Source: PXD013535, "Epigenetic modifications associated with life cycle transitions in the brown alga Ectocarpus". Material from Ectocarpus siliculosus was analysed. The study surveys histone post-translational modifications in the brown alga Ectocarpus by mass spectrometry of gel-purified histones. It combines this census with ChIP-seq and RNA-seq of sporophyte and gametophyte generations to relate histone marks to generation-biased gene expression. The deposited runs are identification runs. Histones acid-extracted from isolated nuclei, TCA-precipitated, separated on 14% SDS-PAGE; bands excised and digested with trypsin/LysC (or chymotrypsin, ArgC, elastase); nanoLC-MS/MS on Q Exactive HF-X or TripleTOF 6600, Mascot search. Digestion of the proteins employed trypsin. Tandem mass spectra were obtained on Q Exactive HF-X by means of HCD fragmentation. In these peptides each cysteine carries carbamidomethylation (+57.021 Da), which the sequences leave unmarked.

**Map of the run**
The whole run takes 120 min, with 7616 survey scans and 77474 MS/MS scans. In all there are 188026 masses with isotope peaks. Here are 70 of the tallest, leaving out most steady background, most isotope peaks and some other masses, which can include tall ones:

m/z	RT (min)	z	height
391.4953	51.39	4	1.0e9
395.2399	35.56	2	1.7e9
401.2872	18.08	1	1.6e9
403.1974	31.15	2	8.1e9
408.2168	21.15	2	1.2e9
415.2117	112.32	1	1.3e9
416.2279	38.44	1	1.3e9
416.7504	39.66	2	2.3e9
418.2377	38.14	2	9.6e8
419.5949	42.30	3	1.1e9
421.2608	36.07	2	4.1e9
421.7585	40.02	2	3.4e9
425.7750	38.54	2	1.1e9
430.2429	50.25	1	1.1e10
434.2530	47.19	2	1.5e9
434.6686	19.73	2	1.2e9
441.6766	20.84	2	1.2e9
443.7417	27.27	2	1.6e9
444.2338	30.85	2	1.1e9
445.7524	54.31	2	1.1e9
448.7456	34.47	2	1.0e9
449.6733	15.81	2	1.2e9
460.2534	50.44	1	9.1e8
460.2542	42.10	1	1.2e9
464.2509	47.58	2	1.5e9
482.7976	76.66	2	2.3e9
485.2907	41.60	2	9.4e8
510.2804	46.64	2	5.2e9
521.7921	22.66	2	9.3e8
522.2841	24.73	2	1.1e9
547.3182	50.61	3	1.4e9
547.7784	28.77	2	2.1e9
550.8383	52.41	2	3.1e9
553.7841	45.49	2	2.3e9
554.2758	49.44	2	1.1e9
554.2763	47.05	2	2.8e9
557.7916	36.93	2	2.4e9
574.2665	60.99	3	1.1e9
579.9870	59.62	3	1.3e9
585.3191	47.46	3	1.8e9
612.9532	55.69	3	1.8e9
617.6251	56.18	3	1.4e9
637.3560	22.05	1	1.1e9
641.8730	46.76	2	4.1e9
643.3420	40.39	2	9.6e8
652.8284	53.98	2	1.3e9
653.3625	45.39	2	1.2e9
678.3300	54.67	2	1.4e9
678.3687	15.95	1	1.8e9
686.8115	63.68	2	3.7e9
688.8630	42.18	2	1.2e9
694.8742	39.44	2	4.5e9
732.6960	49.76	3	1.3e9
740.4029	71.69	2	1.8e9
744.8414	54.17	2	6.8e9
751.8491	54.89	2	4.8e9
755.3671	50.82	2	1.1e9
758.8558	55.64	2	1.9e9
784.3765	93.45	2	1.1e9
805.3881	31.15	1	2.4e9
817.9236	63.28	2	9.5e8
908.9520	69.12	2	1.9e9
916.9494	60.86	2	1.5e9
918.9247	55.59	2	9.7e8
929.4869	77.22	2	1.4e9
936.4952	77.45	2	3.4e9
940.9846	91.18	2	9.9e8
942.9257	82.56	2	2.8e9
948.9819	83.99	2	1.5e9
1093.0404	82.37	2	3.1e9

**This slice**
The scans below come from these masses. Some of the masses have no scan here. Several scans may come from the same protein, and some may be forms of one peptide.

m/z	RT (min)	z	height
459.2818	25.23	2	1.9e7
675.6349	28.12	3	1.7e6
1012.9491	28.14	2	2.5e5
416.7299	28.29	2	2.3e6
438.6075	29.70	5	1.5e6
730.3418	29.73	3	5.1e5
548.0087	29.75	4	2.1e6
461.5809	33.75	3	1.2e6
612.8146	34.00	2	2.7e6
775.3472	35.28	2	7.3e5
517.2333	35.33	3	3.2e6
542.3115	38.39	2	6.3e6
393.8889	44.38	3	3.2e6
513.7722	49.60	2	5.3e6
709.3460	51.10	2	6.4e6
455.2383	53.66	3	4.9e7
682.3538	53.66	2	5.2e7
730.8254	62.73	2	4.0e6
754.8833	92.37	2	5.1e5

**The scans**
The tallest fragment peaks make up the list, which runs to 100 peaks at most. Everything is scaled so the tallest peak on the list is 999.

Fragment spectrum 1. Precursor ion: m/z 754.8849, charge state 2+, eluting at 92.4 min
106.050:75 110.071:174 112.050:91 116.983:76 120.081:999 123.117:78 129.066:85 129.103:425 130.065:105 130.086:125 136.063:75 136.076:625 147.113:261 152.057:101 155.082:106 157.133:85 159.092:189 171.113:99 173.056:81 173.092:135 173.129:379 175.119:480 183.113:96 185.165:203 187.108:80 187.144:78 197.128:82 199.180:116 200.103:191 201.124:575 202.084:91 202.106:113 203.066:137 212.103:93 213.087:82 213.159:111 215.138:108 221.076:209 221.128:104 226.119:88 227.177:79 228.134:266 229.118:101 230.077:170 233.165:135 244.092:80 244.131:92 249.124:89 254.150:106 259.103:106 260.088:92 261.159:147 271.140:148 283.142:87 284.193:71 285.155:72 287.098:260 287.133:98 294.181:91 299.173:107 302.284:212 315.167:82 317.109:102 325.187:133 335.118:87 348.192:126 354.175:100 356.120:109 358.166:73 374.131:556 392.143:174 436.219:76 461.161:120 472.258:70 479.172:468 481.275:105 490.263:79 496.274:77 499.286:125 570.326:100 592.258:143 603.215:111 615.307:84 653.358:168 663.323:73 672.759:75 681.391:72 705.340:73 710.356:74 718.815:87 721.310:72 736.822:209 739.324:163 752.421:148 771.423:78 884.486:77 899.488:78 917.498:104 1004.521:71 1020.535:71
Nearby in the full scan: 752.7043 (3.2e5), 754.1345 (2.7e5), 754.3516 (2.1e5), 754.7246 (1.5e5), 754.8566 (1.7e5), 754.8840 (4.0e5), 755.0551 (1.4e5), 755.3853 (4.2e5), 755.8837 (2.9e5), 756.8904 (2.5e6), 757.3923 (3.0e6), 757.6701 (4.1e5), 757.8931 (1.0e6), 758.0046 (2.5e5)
Hits:
- SLVQAATVFISGGGDS - secure, 99%
Fragment assignments: 120.081 = imm F, 201.124 = b2, 374.131 = y5-H2O, 479.172 = y6, 173.129 = a2, 287.098 = GGGD internal, 221.076 = y2, 392.143 = y5, 230.077 = GGD internal, 653.358 = b7-H2O, 739.324 = y8, 271.140 = QAA internal, 752.421 = b8-H2O, 592.258 = y7, 203.066 = y2-H2O, 348.192 = TVF internal, 499.286 = b5, 461.161 = y6-H2O, 299.173 = VQA internal, 259.103 = SGGG internal, 481.275 = b5-H2O, 917.498 = b9, 317.109 = y4-H2O, 570.326 = b6, 183.113 = b2-H2O, 260.088 = y3-H2O, 202.084 = SGG internal, 335.118 = y4, 315.167 = ISGG internal, 899.488 = b9-H2O, 106.050 = y1, 721.310 = y8-H2O

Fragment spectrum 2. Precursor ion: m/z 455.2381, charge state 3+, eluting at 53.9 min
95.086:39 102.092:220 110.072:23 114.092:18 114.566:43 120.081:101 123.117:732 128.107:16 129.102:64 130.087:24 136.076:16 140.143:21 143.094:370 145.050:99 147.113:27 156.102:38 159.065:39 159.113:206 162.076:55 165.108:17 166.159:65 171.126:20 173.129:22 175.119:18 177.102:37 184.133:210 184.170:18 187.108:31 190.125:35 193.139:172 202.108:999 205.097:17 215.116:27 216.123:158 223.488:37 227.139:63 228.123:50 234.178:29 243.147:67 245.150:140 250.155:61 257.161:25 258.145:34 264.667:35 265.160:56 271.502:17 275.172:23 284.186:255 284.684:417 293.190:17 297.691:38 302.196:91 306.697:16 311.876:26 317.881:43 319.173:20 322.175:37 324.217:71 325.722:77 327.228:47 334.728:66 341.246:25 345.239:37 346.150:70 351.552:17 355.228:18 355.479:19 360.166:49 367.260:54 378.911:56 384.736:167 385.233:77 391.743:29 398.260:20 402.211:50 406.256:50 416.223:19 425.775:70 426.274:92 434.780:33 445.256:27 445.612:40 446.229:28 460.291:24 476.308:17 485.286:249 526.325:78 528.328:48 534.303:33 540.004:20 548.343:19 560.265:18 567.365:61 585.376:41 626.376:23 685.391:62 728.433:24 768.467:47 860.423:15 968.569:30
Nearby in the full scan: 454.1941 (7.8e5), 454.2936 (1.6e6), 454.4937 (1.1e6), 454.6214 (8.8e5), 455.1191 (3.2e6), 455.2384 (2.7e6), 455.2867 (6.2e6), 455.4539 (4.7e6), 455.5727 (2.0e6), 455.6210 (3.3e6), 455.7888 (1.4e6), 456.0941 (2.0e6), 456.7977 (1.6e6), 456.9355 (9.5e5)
Hits:
- SVGFIGHYLDQK - probable, 90%
Fragment assignments: 159.113 = a2, 120.081 = imm F, 129.102 = y1-H2O, 402.211 = y6²⁺, 258.145 = y2-NH3, 187.108 = b2, 147.113 = y1, 257.161 = y2-H2O, 130.087 = y1-NH3, 110.072 = imm H, 275.172 = y2, 136.076 = imm Y, 860.423 = y7

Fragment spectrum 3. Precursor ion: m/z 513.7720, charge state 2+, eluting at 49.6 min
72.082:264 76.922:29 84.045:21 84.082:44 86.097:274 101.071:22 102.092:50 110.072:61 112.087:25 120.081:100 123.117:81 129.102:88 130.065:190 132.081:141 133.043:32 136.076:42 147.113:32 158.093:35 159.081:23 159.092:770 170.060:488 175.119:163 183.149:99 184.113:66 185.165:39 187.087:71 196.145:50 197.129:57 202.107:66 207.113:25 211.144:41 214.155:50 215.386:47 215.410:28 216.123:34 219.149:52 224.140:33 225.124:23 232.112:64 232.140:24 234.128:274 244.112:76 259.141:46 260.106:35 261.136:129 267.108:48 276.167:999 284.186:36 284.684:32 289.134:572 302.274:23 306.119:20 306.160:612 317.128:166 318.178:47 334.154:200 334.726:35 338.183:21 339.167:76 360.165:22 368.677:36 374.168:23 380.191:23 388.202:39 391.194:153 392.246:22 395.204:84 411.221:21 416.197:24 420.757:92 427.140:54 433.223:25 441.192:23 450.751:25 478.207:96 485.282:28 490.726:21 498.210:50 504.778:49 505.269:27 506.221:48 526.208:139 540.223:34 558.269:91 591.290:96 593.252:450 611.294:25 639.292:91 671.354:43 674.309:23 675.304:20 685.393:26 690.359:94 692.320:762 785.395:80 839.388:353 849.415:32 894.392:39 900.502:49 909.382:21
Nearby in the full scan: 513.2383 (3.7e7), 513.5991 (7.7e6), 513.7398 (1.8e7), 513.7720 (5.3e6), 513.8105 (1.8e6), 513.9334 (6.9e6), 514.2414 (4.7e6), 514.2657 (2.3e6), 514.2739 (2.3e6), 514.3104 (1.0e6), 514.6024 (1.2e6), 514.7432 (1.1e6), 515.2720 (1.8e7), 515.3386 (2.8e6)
Hits:
- QLNLYGYR - probable, 90%
Fragment assignments: 86.097 = imm L/I, 175.119 = y1, 558.269 = y4, 395.204 = y3, 785.395 = y6, 339.167 = b3-NH3, 214.155 = a2, 671.354 = y5, 136.076 = imm Y, 158.093 = y1-NH3, 224.140 = b2-H2O, 112.087 = imm R-NH3, 225.124 = b2-NH3, 101.071 = a1, 338.183 = y2, 84.045 = imm Q-NH3
Probable second peptide in the scan: VCEHIPIVLCGNK (3+), giving 147.113 = y1, 260.106 = b2, 318.178 = y3, 478.207 = y4, 526.208 = b4, 591.290 = y5, 639.292 = b5, 690.359 = y6, 900.502 = y8

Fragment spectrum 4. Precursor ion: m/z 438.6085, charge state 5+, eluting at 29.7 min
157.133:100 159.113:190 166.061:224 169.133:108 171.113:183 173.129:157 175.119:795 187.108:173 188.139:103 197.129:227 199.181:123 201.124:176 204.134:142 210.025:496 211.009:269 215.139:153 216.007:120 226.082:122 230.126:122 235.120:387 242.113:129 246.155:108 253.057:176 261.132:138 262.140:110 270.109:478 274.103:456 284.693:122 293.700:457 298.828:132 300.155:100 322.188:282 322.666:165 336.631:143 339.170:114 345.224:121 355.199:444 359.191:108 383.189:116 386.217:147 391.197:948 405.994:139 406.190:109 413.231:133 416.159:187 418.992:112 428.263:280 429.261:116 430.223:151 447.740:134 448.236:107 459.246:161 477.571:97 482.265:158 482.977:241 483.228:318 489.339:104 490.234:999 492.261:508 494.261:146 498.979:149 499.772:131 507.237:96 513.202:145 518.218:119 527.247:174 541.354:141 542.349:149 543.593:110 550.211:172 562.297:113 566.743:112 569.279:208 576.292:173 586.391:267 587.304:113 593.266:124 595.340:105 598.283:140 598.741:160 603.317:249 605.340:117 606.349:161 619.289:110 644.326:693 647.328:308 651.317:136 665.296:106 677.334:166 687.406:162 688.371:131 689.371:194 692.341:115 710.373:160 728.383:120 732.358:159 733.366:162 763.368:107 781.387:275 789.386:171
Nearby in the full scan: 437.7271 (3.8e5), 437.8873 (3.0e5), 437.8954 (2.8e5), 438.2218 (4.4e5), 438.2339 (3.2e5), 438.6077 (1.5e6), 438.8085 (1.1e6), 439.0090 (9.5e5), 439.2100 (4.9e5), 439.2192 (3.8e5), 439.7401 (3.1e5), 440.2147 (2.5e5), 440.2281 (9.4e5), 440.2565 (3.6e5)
Hits:
- VPHYDM(ox)HGVNEIHGQHFR - secure, 99%
Fragment assignments: 391.197 = y6²⁺, 175.119 = y1, 644.326 = y5, 647.328 = y11²⁺, 322.188 = y2, 781.387 = y6, 197.129 = b2, 569.279 = y9²⁺, 416.159 = HYD internal, 789.386 = y13²⁺, 322.666 = y5²⁺, 459.246 = y3, 261.132 = y6³⁺, 447.740 = y7²⁺, 298.828 = y7³⁺, 230.126 = y3²⁺, 587.304 = y4, 619.289 = y15³⁺, 169.133 = a2, 477.571 = y12³⁺

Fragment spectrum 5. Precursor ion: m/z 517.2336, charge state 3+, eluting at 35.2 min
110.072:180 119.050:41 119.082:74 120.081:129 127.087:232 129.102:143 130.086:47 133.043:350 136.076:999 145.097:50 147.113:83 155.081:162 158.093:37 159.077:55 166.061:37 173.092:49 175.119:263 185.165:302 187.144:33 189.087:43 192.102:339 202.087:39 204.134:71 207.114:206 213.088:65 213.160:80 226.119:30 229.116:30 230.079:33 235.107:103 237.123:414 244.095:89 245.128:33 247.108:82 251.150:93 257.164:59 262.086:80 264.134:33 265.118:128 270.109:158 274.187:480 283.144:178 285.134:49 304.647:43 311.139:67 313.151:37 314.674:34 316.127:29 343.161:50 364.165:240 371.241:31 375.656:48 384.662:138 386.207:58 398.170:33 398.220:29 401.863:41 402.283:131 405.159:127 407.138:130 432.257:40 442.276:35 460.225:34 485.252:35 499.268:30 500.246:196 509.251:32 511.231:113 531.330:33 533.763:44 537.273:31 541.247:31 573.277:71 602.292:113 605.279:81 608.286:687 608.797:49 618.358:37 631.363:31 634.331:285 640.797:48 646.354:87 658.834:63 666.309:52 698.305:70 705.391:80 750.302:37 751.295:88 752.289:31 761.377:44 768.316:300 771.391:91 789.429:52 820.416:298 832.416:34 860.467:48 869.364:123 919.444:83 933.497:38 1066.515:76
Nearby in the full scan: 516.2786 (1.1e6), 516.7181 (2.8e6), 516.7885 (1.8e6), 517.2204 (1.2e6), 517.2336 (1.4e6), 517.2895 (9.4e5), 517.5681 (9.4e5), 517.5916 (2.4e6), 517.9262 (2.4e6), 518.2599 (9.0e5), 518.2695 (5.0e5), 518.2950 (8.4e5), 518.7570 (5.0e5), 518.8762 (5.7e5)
Hits:
- GPDAGAYM(ox)HPSFQR - secure, 99%
Fragment assignments: 136.076 = imm Y, 634.331 = y5, 175.119 = y1, 127.087 = a2, 110.072 = imm H, 155.081 = b2, 270.109 = b3, 120.081 = imm F, 511.231 = precursor-H2O³⁺, 771.391 = y6, 244.095 = DAG internal, 605.279 = y10²⁺, 573.277 = y10-CH4SO²⁺, 698.305 = y12²⁺, 666.309 = y12-CH4SO²⁺, 608.797 = y11-CH4SO²⁺, 640.797 = y11²⁺, 158.093 = y1-NH3, 398.170 = b5, 509.251 = y8-CH4SO²⁺, 541.247 = y8²⁺, 537.273 = y4
Probable second peptide in the scan: AYLHFSGEEDVRK (3+), giving 147.113 = y1, 235.107 = b2, 402.283 = y3, 485.252 = b4, 646.354 = y5, 832.416 = y7, 919.444 = y8, 1066.515 = y9

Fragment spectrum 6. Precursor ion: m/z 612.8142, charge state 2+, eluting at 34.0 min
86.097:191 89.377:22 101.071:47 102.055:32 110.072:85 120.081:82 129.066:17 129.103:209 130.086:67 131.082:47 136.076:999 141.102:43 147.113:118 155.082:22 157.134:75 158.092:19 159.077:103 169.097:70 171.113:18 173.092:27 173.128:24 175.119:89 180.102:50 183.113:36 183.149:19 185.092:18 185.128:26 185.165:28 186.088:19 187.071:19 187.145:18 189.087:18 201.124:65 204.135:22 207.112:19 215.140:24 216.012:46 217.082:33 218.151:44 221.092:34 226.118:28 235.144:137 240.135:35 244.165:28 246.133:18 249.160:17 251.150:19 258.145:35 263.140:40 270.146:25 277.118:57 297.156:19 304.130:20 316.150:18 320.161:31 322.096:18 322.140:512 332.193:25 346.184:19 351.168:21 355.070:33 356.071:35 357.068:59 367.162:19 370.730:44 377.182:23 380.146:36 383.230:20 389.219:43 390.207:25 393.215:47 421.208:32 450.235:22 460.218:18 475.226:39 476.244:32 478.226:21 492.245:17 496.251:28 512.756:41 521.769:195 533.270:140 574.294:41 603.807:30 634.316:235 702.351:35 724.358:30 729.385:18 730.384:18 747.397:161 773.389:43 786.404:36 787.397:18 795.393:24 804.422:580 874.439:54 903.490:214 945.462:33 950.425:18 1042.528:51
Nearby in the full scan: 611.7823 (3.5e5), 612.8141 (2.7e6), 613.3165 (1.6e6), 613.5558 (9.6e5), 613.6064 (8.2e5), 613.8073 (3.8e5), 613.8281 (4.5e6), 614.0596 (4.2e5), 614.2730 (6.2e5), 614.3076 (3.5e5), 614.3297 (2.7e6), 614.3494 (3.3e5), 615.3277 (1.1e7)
Hits:
- TGYVGLTGSGGQK - secure, 99%
Fragment assignments: 136.076 = imm Y, 804.422 = y9, 322.140 = b3, 634.316 = y7, 903.490 = y10, 129.103 = y1-H2O, 86.097 = imm L/I, 747.397 = y8, 533.270 = y6, 235.144 = YV-CO internal, 147.113 = y1, 159.077 = b2, 130.086 = y1-NH3, 131.082 = a2, 101.071 = imm Q, 393.215 = a4, 389.219 = y4, 263.140 = YV internal, 786.404 = y9-H2O, 258.145 = y2-NH3, 221.092 = GY internal, 476.244 = y5, 421.208 = b4, 320.161 = GYV internal, 603.807 = precursor-H2O²⁺, 332.193 = y3, 215.140 = LT internal, 377.182 = GYVG internal, 450.235 = a5, 478.226 = b5, 304.130 = b3-H2O, 158.092 = GQ-CO internal, 186.088 = GQ internal, 171.113 = GL internal, 460.218 = b5-H2O, 729.385 = y8-H2O, 787.397 = y9-NH3, 187.145 = LT-CO internal

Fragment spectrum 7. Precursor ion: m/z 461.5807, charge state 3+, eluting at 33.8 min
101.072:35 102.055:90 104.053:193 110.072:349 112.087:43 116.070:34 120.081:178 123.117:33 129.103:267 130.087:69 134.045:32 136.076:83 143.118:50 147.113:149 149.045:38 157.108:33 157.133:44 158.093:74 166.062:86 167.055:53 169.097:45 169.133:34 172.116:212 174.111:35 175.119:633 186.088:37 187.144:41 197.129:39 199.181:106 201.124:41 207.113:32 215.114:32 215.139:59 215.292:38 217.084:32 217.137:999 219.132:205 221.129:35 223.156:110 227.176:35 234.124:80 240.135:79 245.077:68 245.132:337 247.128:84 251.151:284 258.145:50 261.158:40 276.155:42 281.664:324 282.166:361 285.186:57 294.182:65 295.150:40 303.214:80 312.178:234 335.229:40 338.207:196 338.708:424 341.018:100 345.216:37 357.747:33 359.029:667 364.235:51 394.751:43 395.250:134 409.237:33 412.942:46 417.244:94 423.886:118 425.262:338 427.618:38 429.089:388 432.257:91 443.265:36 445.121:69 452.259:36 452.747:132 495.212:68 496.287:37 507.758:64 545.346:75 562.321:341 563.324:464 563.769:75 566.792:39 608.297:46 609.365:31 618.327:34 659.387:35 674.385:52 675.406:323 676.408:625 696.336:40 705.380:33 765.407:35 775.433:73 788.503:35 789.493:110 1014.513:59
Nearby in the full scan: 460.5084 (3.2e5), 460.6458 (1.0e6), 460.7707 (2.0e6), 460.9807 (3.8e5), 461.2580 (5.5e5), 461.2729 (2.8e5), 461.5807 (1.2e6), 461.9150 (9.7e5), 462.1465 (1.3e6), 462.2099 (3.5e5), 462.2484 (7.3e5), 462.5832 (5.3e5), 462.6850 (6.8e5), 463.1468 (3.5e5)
Hits:
- LHDEITELEKR - secure, 99%
Fragment assignments: 175.119 = y1, 110.072 = imm H, 251.151 = b2, 423.886 = y10³⁺, 223.156 = a2, 432.257 = y3, 102.055 = imm E, 303.214 = y2, 545.346 = y4, 158.093 = y1-NH3, 775.433 = y6, 674.385 = y5, 112.087 = imm R-NH3, 566.792 = y9²⁺, 157.108 = y1-H2O

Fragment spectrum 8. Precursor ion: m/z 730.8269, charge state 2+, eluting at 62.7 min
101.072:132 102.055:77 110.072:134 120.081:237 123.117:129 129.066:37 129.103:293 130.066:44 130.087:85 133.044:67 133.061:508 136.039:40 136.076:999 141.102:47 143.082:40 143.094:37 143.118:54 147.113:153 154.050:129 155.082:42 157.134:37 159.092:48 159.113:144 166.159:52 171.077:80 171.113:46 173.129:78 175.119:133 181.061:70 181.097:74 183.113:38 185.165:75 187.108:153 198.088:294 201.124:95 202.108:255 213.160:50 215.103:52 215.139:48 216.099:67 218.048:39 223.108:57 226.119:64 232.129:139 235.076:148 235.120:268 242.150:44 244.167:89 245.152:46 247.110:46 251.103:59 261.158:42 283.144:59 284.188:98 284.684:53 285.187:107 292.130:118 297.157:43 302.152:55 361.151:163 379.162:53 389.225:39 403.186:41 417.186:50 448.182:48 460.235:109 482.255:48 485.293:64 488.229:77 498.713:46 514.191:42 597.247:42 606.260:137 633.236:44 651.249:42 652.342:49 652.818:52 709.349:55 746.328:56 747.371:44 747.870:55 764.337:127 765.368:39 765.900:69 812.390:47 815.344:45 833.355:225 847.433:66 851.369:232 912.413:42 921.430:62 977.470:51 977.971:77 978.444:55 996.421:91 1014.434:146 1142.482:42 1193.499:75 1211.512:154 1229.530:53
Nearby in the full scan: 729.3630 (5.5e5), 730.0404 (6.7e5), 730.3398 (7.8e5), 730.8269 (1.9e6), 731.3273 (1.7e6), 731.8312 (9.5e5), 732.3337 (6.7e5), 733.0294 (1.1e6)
Hits:
- HPWDDISYQSVN - secure, 99%
Fragment assignments: 136.076 = imm Y, 133.061 = y1, 235.120 = b2, 851.369 = b7, 833.355 = b7-H2O, 361.151 = SYQ-H2O internal, 1211.512 = b10-H2O, 1014.434 = b8, 232.129 = y2, 606.260 = b10-H2O²⁺, 110.072 = imm H, 101.072 = imm Q, 764.337 = b6, 996.421 = b8-H2O, 746.328 = b6-H2O, 1229.530 = b10, 379.162 = SYQ internal, 215.103 = y2-NH3, 417.186 = b7-H2O²⁺, 159.092 = imm W, 498.713 = b8-H2O²⁺, 633.236 = b5-H2O, 1142.482 = b9, 651.249 = b5, 514.191 = PWDD internal, 403.186 = b3-H2O

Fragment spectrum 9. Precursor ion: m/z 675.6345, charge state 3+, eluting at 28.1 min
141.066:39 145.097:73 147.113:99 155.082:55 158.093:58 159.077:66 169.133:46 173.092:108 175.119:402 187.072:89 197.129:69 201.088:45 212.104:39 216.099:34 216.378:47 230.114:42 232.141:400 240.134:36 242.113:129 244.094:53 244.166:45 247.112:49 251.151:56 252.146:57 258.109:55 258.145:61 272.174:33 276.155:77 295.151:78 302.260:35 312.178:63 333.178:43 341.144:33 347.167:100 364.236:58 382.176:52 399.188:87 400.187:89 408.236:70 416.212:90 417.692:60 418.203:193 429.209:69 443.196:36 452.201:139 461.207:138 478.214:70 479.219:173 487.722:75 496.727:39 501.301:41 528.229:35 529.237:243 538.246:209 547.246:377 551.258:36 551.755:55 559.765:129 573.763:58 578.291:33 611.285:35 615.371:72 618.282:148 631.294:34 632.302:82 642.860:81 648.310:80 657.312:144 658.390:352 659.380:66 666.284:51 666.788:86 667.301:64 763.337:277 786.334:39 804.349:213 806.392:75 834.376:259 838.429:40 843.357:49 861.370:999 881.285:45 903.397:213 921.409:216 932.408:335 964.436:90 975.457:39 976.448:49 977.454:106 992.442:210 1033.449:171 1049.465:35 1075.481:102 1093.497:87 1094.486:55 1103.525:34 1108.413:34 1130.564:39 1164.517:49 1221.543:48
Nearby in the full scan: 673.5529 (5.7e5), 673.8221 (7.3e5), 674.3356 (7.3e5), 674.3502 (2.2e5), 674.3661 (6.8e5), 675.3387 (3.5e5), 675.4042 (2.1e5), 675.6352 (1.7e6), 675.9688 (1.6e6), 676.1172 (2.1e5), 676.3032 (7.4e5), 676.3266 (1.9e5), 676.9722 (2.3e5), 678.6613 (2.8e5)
Hits:
- FREAGSDASATAGEGAEADGR - secure, 99%
Fragment assignments: 861.370 = y9, 175.119 = y1, 232.141 = y2, 547.246 = y5, 932.408 = y10, 763.337 = b7, 834.376 = b8, 529.237 = y5-H2O, 921.409 = b9, 804.349 = y8, 903.397 = b9-H2O, 992.442 = b10, 538.246 = b11-H2O²⁺, 418.203 = y4, 1033.449 = y11, 618.282 = y6, 452.201 = b9-H2O²⁺, 461.207 = b9²⁺, 173.092 = AT internal, 1075.481 = b11-H2O, 347.167 = y3, 187.072 = DA internal, 1093.497 = b11, 666.788 = b14-H2O²⁺, 648.310 = b6, 487.722 = b10-H2O²⁺, 145.097 = AT-CO internal, 159.077 = AS internal, 417.692 = b8²⁺, 158.093 = y1-NH3, 573.763 = b12-H2O²⁺, 258.109 = EAG internal, 155.082 = AT-H2O internal, 244.094 = GEG internal, 382.176 = b7²⁺, 1164.517 = b12, 843.357 = y9-H2O, 1221.543 = b13, 201.088 = EA internal, 230.114 = ASA internal, 212.104 = ASA-H2O internal, 496.727 = b10²⁺, 141.066 = AS-H2O internal, 786.334 = y8-H2O, 611.285 = b13²⁺, 216.099 = AGS internal

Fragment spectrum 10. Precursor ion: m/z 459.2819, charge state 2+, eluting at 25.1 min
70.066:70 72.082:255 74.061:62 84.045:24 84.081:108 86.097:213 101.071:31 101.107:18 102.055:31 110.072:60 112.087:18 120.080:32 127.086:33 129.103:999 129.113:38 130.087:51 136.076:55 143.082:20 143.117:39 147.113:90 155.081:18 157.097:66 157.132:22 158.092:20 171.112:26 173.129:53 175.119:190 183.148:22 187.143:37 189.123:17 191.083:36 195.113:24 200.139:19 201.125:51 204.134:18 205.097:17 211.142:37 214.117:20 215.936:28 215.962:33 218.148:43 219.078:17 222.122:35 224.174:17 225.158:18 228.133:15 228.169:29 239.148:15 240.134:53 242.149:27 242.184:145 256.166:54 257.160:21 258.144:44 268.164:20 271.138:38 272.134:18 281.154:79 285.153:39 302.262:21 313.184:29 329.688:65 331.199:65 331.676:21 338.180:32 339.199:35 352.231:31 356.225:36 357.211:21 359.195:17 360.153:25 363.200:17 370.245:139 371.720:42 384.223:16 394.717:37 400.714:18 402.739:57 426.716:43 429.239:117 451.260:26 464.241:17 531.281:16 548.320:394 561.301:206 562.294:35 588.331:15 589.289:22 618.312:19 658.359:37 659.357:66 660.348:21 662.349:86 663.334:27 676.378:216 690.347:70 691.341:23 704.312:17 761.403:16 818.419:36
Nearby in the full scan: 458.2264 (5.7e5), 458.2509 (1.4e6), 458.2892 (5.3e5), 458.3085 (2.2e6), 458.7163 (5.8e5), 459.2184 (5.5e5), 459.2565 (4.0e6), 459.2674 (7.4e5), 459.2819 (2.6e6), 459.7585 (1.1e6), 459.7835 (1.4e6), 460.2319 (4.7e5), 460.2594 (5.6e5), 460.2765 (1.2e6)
Hits:
- LKQPLYR - secure, 99%
Fragment assignments: 548.320 = y4, 676.378 = y5, 86.097 = imm L/I, 175.119 = y1, 242.184 = b2, 370.245 = b3, 84.081 = imm K-NH3, 70.066 = imm P, 659.357 = y5-NH3, 402.739 = y6²⁺, 136.076 = imm Y, 129.113 = imm R, 338.180 = y2, 352.231 = b3-H2O, 101.071 = imm Q, 451.260 = y3, 84.045 = imm Q-NH3, 158.092 = y1-NH3, 101.107 = imm K, 112.087 = imm R-NH3, 225.158 = b2-NH3, 224.174 = b2-H2O

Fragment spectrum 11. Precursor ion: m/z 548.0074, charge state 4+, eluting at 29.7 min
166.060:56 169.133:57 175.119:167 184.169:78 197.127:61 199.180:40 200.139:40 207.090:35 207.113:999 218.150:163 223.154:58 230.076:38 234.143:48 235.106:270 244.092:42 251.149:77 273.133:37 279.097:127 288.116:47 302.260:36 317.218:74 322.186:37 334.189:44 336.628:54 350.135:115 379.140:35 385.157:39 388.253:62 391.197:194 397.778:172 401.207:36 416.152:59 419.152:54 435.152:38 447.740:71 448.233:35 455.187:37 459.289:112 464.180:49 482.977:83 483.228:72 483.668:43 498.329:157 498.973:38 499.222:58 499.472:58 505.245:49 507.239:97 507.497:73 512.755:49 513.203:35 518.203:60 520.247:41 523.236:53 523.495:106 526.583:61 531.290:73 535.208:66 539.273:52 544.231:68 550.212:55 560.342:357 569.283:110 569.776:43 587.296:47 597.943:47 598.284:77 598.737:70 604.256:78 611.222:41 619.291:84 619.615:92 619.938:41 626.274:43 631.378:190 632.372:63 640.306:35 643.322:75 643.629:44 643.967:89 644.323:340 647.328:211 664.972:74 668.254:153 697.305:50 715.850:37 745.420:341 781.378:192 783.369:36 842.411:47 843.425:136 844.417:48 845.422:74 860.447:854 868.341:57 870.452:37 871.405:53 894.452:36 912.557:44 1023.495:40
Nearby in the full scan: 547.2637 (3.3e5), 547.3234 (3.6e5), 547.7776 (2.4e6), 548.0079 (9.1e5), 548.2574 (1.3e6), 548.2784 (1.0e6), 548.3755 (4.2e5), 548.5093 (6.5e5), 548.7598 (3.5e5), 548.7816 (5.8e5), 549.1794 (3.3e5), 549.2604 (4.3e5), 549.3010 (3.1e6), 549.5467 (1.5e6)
Same neutral mass as scan 4, in a different charge state and at about the same time. The peaks in common include that scan's y4, y5, y6, y6²⁺, y7²⁺, y9²⁺, y11²⁺ and y15³⁺.
Hits:
- VPHYDM(ox)HGVNEIHGQHFR - secure, 99%
Fragment assignments: 644.323 = y5, 647.328 = y11²⁺, 391.197 = y6²⁺, 781.378 = y6, 175.119 = y1, 569.283 = y9²⁺, 619.291 = y15³⁺, 664.972 = y16³⁺, 447.740 = y7²⁺, 197.127 = b2, 526.583 = y13³⁺, 499.472 = y16⁴⁺ M+2, 499.222 = y16⁴⁺ M+1, 169.133 = a2, 523.236 = y17⁴⁺, 697.305 = y17³⁺, 587.296 = y4, 334.189 = b3, 1023.495 = y8, 498.973 = y16⁴⁺, 322.186 = y2, 715.850 = y12²⁺, 894.452 = y7
Probable second peptide in the scan: AYDNATAAVAK (2+), giving 218.150 = y2, 235.106 = b2, 317.218 = y3, 350.135 = b3, 388.253 = y4, 459.289 = y5, 464.180 = b4, 560.342 = y6, 631.378 = y7, 745.420 = y8, 860.447 = y9

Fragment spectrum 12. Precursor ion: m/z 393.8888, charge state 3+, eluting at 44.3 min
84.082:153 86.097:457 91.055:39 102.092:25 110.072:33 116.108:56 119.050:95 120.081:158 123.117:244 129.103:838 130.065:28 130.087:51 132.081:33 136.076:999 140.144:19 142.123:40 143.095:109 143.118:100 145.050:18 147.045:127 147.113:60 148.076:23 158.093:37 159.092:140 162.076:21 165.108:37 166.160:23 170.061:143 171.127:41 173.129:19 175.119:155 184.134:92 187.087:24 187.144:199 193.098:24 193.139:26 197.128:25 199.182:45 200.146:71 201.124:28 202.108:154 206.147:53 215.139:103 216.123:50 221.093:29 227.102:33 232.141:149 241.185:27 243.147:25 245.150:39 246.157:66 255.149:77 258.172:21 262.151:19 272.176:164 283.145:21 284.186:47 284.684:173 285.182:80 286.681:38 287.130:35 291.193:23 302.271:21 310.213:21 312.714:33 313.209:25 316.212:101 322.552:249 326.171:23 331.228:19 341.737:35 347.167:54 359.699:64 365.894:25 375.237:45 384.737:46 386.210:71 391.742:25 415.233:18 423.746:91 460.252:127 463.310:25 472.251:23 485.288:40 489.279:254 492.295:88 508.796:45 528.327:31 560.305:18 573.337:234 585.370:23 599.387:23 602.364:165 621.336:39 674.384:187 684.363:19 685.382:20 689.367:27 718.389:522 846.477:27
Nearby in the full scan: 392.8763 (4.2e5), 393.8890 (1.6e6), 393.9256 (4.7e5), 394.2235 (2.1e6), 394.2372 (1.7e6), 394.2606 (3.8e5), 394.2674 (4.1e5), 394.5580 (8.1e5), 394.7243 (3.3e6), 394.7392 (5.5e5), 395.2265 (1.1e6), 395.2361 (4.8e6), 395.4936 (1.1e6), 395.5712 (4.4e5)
Hits:
- YGIKPEVFAR - secure, 99%
Fragment assignments: 136.076 = imm Y, 718.389 = y6, 86.097 = imm L/I, 120.081 = imm F, 175.119 = y1, 84.082 = imm K-NH3, 423.746 = y7²⁺, 492.295 = y4, 246.157 = y2, 359.699 = y6²⁺, 508.796 = y9²⁺, 621.336 = y5, 158.093 = y1-NH3, 221.093 = b2, 193.098 = a2, 326.171 = PEV internal, 415.233 = y7-NH3²⁺

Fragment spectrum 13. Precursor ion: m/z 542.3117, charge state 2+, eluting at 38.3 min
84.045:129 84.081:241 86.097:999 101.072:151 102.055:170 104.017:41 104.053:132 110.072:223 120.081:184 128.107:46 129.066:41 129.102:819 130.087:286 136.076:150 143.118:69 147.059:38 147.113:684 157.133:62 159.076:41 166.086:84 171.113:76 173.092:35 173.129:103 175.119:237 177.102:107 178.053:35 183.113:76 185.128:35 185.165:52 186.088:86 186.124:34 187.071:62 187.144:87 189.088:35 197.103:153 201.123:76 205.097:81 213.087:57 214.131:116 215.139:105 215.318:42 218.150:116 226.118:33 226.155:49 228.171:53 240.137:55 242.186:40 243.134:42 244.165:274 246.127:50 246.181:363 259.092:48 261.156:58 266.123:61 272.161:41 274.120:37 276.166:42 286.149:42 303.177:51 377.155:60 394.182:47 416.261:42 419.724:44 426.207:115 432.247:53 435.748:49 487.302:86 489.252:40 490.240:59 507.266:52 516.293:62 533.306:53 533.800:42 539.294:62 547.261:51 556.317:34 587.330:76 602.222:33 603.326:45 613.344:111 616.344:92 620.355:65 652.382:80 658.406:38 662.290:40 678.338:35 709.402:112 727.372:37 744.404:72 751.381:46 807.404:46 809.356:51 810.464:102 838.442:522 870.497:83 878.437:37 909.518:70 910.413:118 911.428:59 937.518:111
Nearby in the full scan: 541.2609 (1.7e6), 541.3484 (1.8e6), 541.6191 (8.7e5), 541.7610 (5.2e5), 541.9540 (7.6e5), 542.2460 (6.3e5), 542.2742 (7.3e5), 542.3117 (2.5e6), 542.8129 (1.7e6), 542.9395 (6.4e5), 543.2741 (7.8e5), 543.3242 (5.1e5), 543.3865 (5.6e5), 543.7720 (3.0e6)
Hits:
- GRPDLLGEVK - secure, 99%
Fragment assignments: 86.097 = imm L/I, 129.102 = y1-H2O, 147.113 = y1, 838.442 = b8, 246.181 = y2, 130.087 = y1-NH3, 84.081 = imm K-NH3, 102.055 = imm E, 197.103 = b2-NH3, 84.045 = imm E-H2O, 214.131 = b2, 426.207 = b4, 709.402 = b7, 937.518 = b9, 870.497 = y8, 652.382 = b6, 909.518 = a9, 539.294 = b5, 533.306 = precursor-H2O²⁺, 432.247 = y4, 228.171 = y2-H2O, 435.748 = y8²⁺, 419.724 = b8²⁺, 533.800 = precursor-NH3²⁺, 658.406 = y6

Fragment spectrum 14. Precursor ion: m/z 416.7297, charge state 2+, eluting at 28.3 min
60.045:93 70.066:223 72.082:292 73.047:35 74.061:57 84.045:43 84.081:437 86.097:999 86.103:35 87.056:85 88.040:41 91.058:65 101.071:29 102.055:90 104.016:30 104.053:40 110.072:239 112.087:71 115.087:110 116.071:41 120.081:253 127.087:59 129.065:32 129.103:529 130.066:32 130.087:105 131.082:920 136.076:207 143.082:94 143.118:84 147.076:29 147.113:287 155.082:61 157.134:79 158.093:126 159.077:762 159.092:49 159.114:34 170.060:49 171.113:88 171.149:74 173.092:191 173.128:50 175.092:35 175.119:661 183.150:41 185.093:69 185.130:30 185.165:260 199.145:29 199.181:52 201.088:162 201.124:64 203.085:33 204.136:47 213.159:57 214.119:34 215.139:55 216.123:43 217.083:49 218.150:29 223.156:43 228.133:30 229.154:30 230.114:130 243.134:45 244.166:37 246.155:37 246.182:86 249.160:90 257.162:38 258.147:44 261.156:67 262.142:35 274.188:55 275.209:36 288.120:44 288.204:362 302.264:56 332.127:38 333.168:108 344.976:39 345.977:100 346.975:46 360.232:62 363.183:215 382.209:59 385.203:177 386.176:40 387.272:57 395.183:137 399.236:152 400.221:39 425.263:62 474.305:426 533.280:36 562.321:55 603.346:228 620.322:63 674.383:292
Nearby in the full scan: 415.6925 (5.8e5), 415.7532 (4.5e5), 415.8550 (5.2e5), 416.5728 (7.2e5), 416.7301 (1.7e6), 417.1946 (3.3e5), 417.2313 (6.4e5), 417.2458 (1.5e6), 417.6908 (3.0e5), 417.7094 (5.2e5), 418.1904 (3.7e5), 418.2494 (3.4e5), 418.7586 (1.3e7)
Hits:
- SAAESLVR - secure, 99%
Fragment assignments: 86.097 = imm L/I, 131.082 = a2, 159.077 = b2, 175.119 = y1, 474.305 = y4, 72.082 = imm V, 674.383 = y6, 185.165 = LV-CO internal, 603.346 = y5, 173.092 = AE-CO internal, 201.088 = AE internal, 230.114 = b3, 158.093 = y1-NH3, 115.087 = AA-CO internal, 143.082 = AA internal, 60.045 = a1, 102.055 = imm E, 112.087 = imm R-NH3, 201.124 = SL internal, 213.159 = LV internal, 387.272 = y3, 274.188 = y2, 173.128 = SL-CO internal, 217.083 = ES internal, 288.120 = AES internal, 84.045 = imm E-H2O, 257.162 = y2-NH3

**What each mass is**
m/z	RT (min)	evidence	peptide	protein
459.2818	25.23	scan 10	LKQPLYR	ATP-citrate synthase (D7FN48)
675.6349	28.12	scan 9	FREAGSDASATAGEGAEADGR	Signal peptide peptidase (D7FRH8)
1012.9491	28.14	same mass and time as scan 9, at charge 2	FREAGSDASATAGEGAEADGR	Signal peptide peptidase (D7FRH8)
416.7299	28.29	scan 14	SAAESLVR	Signal peptide peptidase (D7FRH8)
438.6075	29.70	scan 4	VPHYDM(ox)HGVNEIHGQHFR	HSF
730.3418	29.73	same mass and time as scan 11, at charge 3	VPHYDM(ox)HGVNEIHGQHFR	HSF
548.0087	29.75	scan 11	VPHYDM(ox)HGVNEIHGQHFR	HSF
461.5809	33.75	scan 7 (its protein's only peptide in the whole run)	LHDEITELEKR	DUF1640 domain-containing protein (D7FZX0) (rests on one peptide)
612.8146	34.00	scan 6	TGYVGLTGSGGQK	Signal peptide peptidase (D7FRH8)
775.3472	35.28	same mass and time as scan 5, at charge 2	GPDAGAYM(ox)HPSFQR	HSF
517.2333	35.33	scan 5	GPDAGAYM(ox)HPSFQR	HSF
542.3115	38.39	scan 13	GRPDLLGEVK	HSF
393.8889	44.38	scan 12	YGIKPEVFAR	Signal peptide peptidase (D7FRH8)
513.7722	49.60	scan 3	QLNLYGYR	HSF
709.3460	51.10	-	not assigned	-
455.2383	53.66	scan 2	SVGFIGHYLDQK	ATP-citrate synthase (D7FN48)
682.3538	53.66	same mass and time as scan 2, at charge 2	SVGFIGHYLDQK	ATP-citrate synthase (D7FN48)
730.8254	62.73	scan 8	HPWDDISYQSVN	ATP-citrate synthase (D7FN48)
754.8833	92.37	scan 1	SLVQAATVFISGGGDS	Signal peptide peptidase (D7FRH8)

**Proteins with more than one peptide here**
- Scans 1, 6, 9, 12 and 14: 5 peptides of Signal peptide peptidase (Esi_0215_0004, D7FRH8). These scans cover residues 49-69, 106-118, 128-137, 142-149 and 543-558 of its 625 residues.
- Scans 2, 8 and 10: 3 peptides of ATP-citrate synthase (Esi_0175_0014, D7FN48). These scans cover residues 1067-1078 and 1080-1098 of its 1098 residues.
- Scans 3, 4, 5, 11 and 13: 4 peptides of Transcription factor prr1 (Pombe response regulator 1) (HSF, D7FGR5). These scans cover residues 31-38, 43-66 and 70-87 of its 515 residues.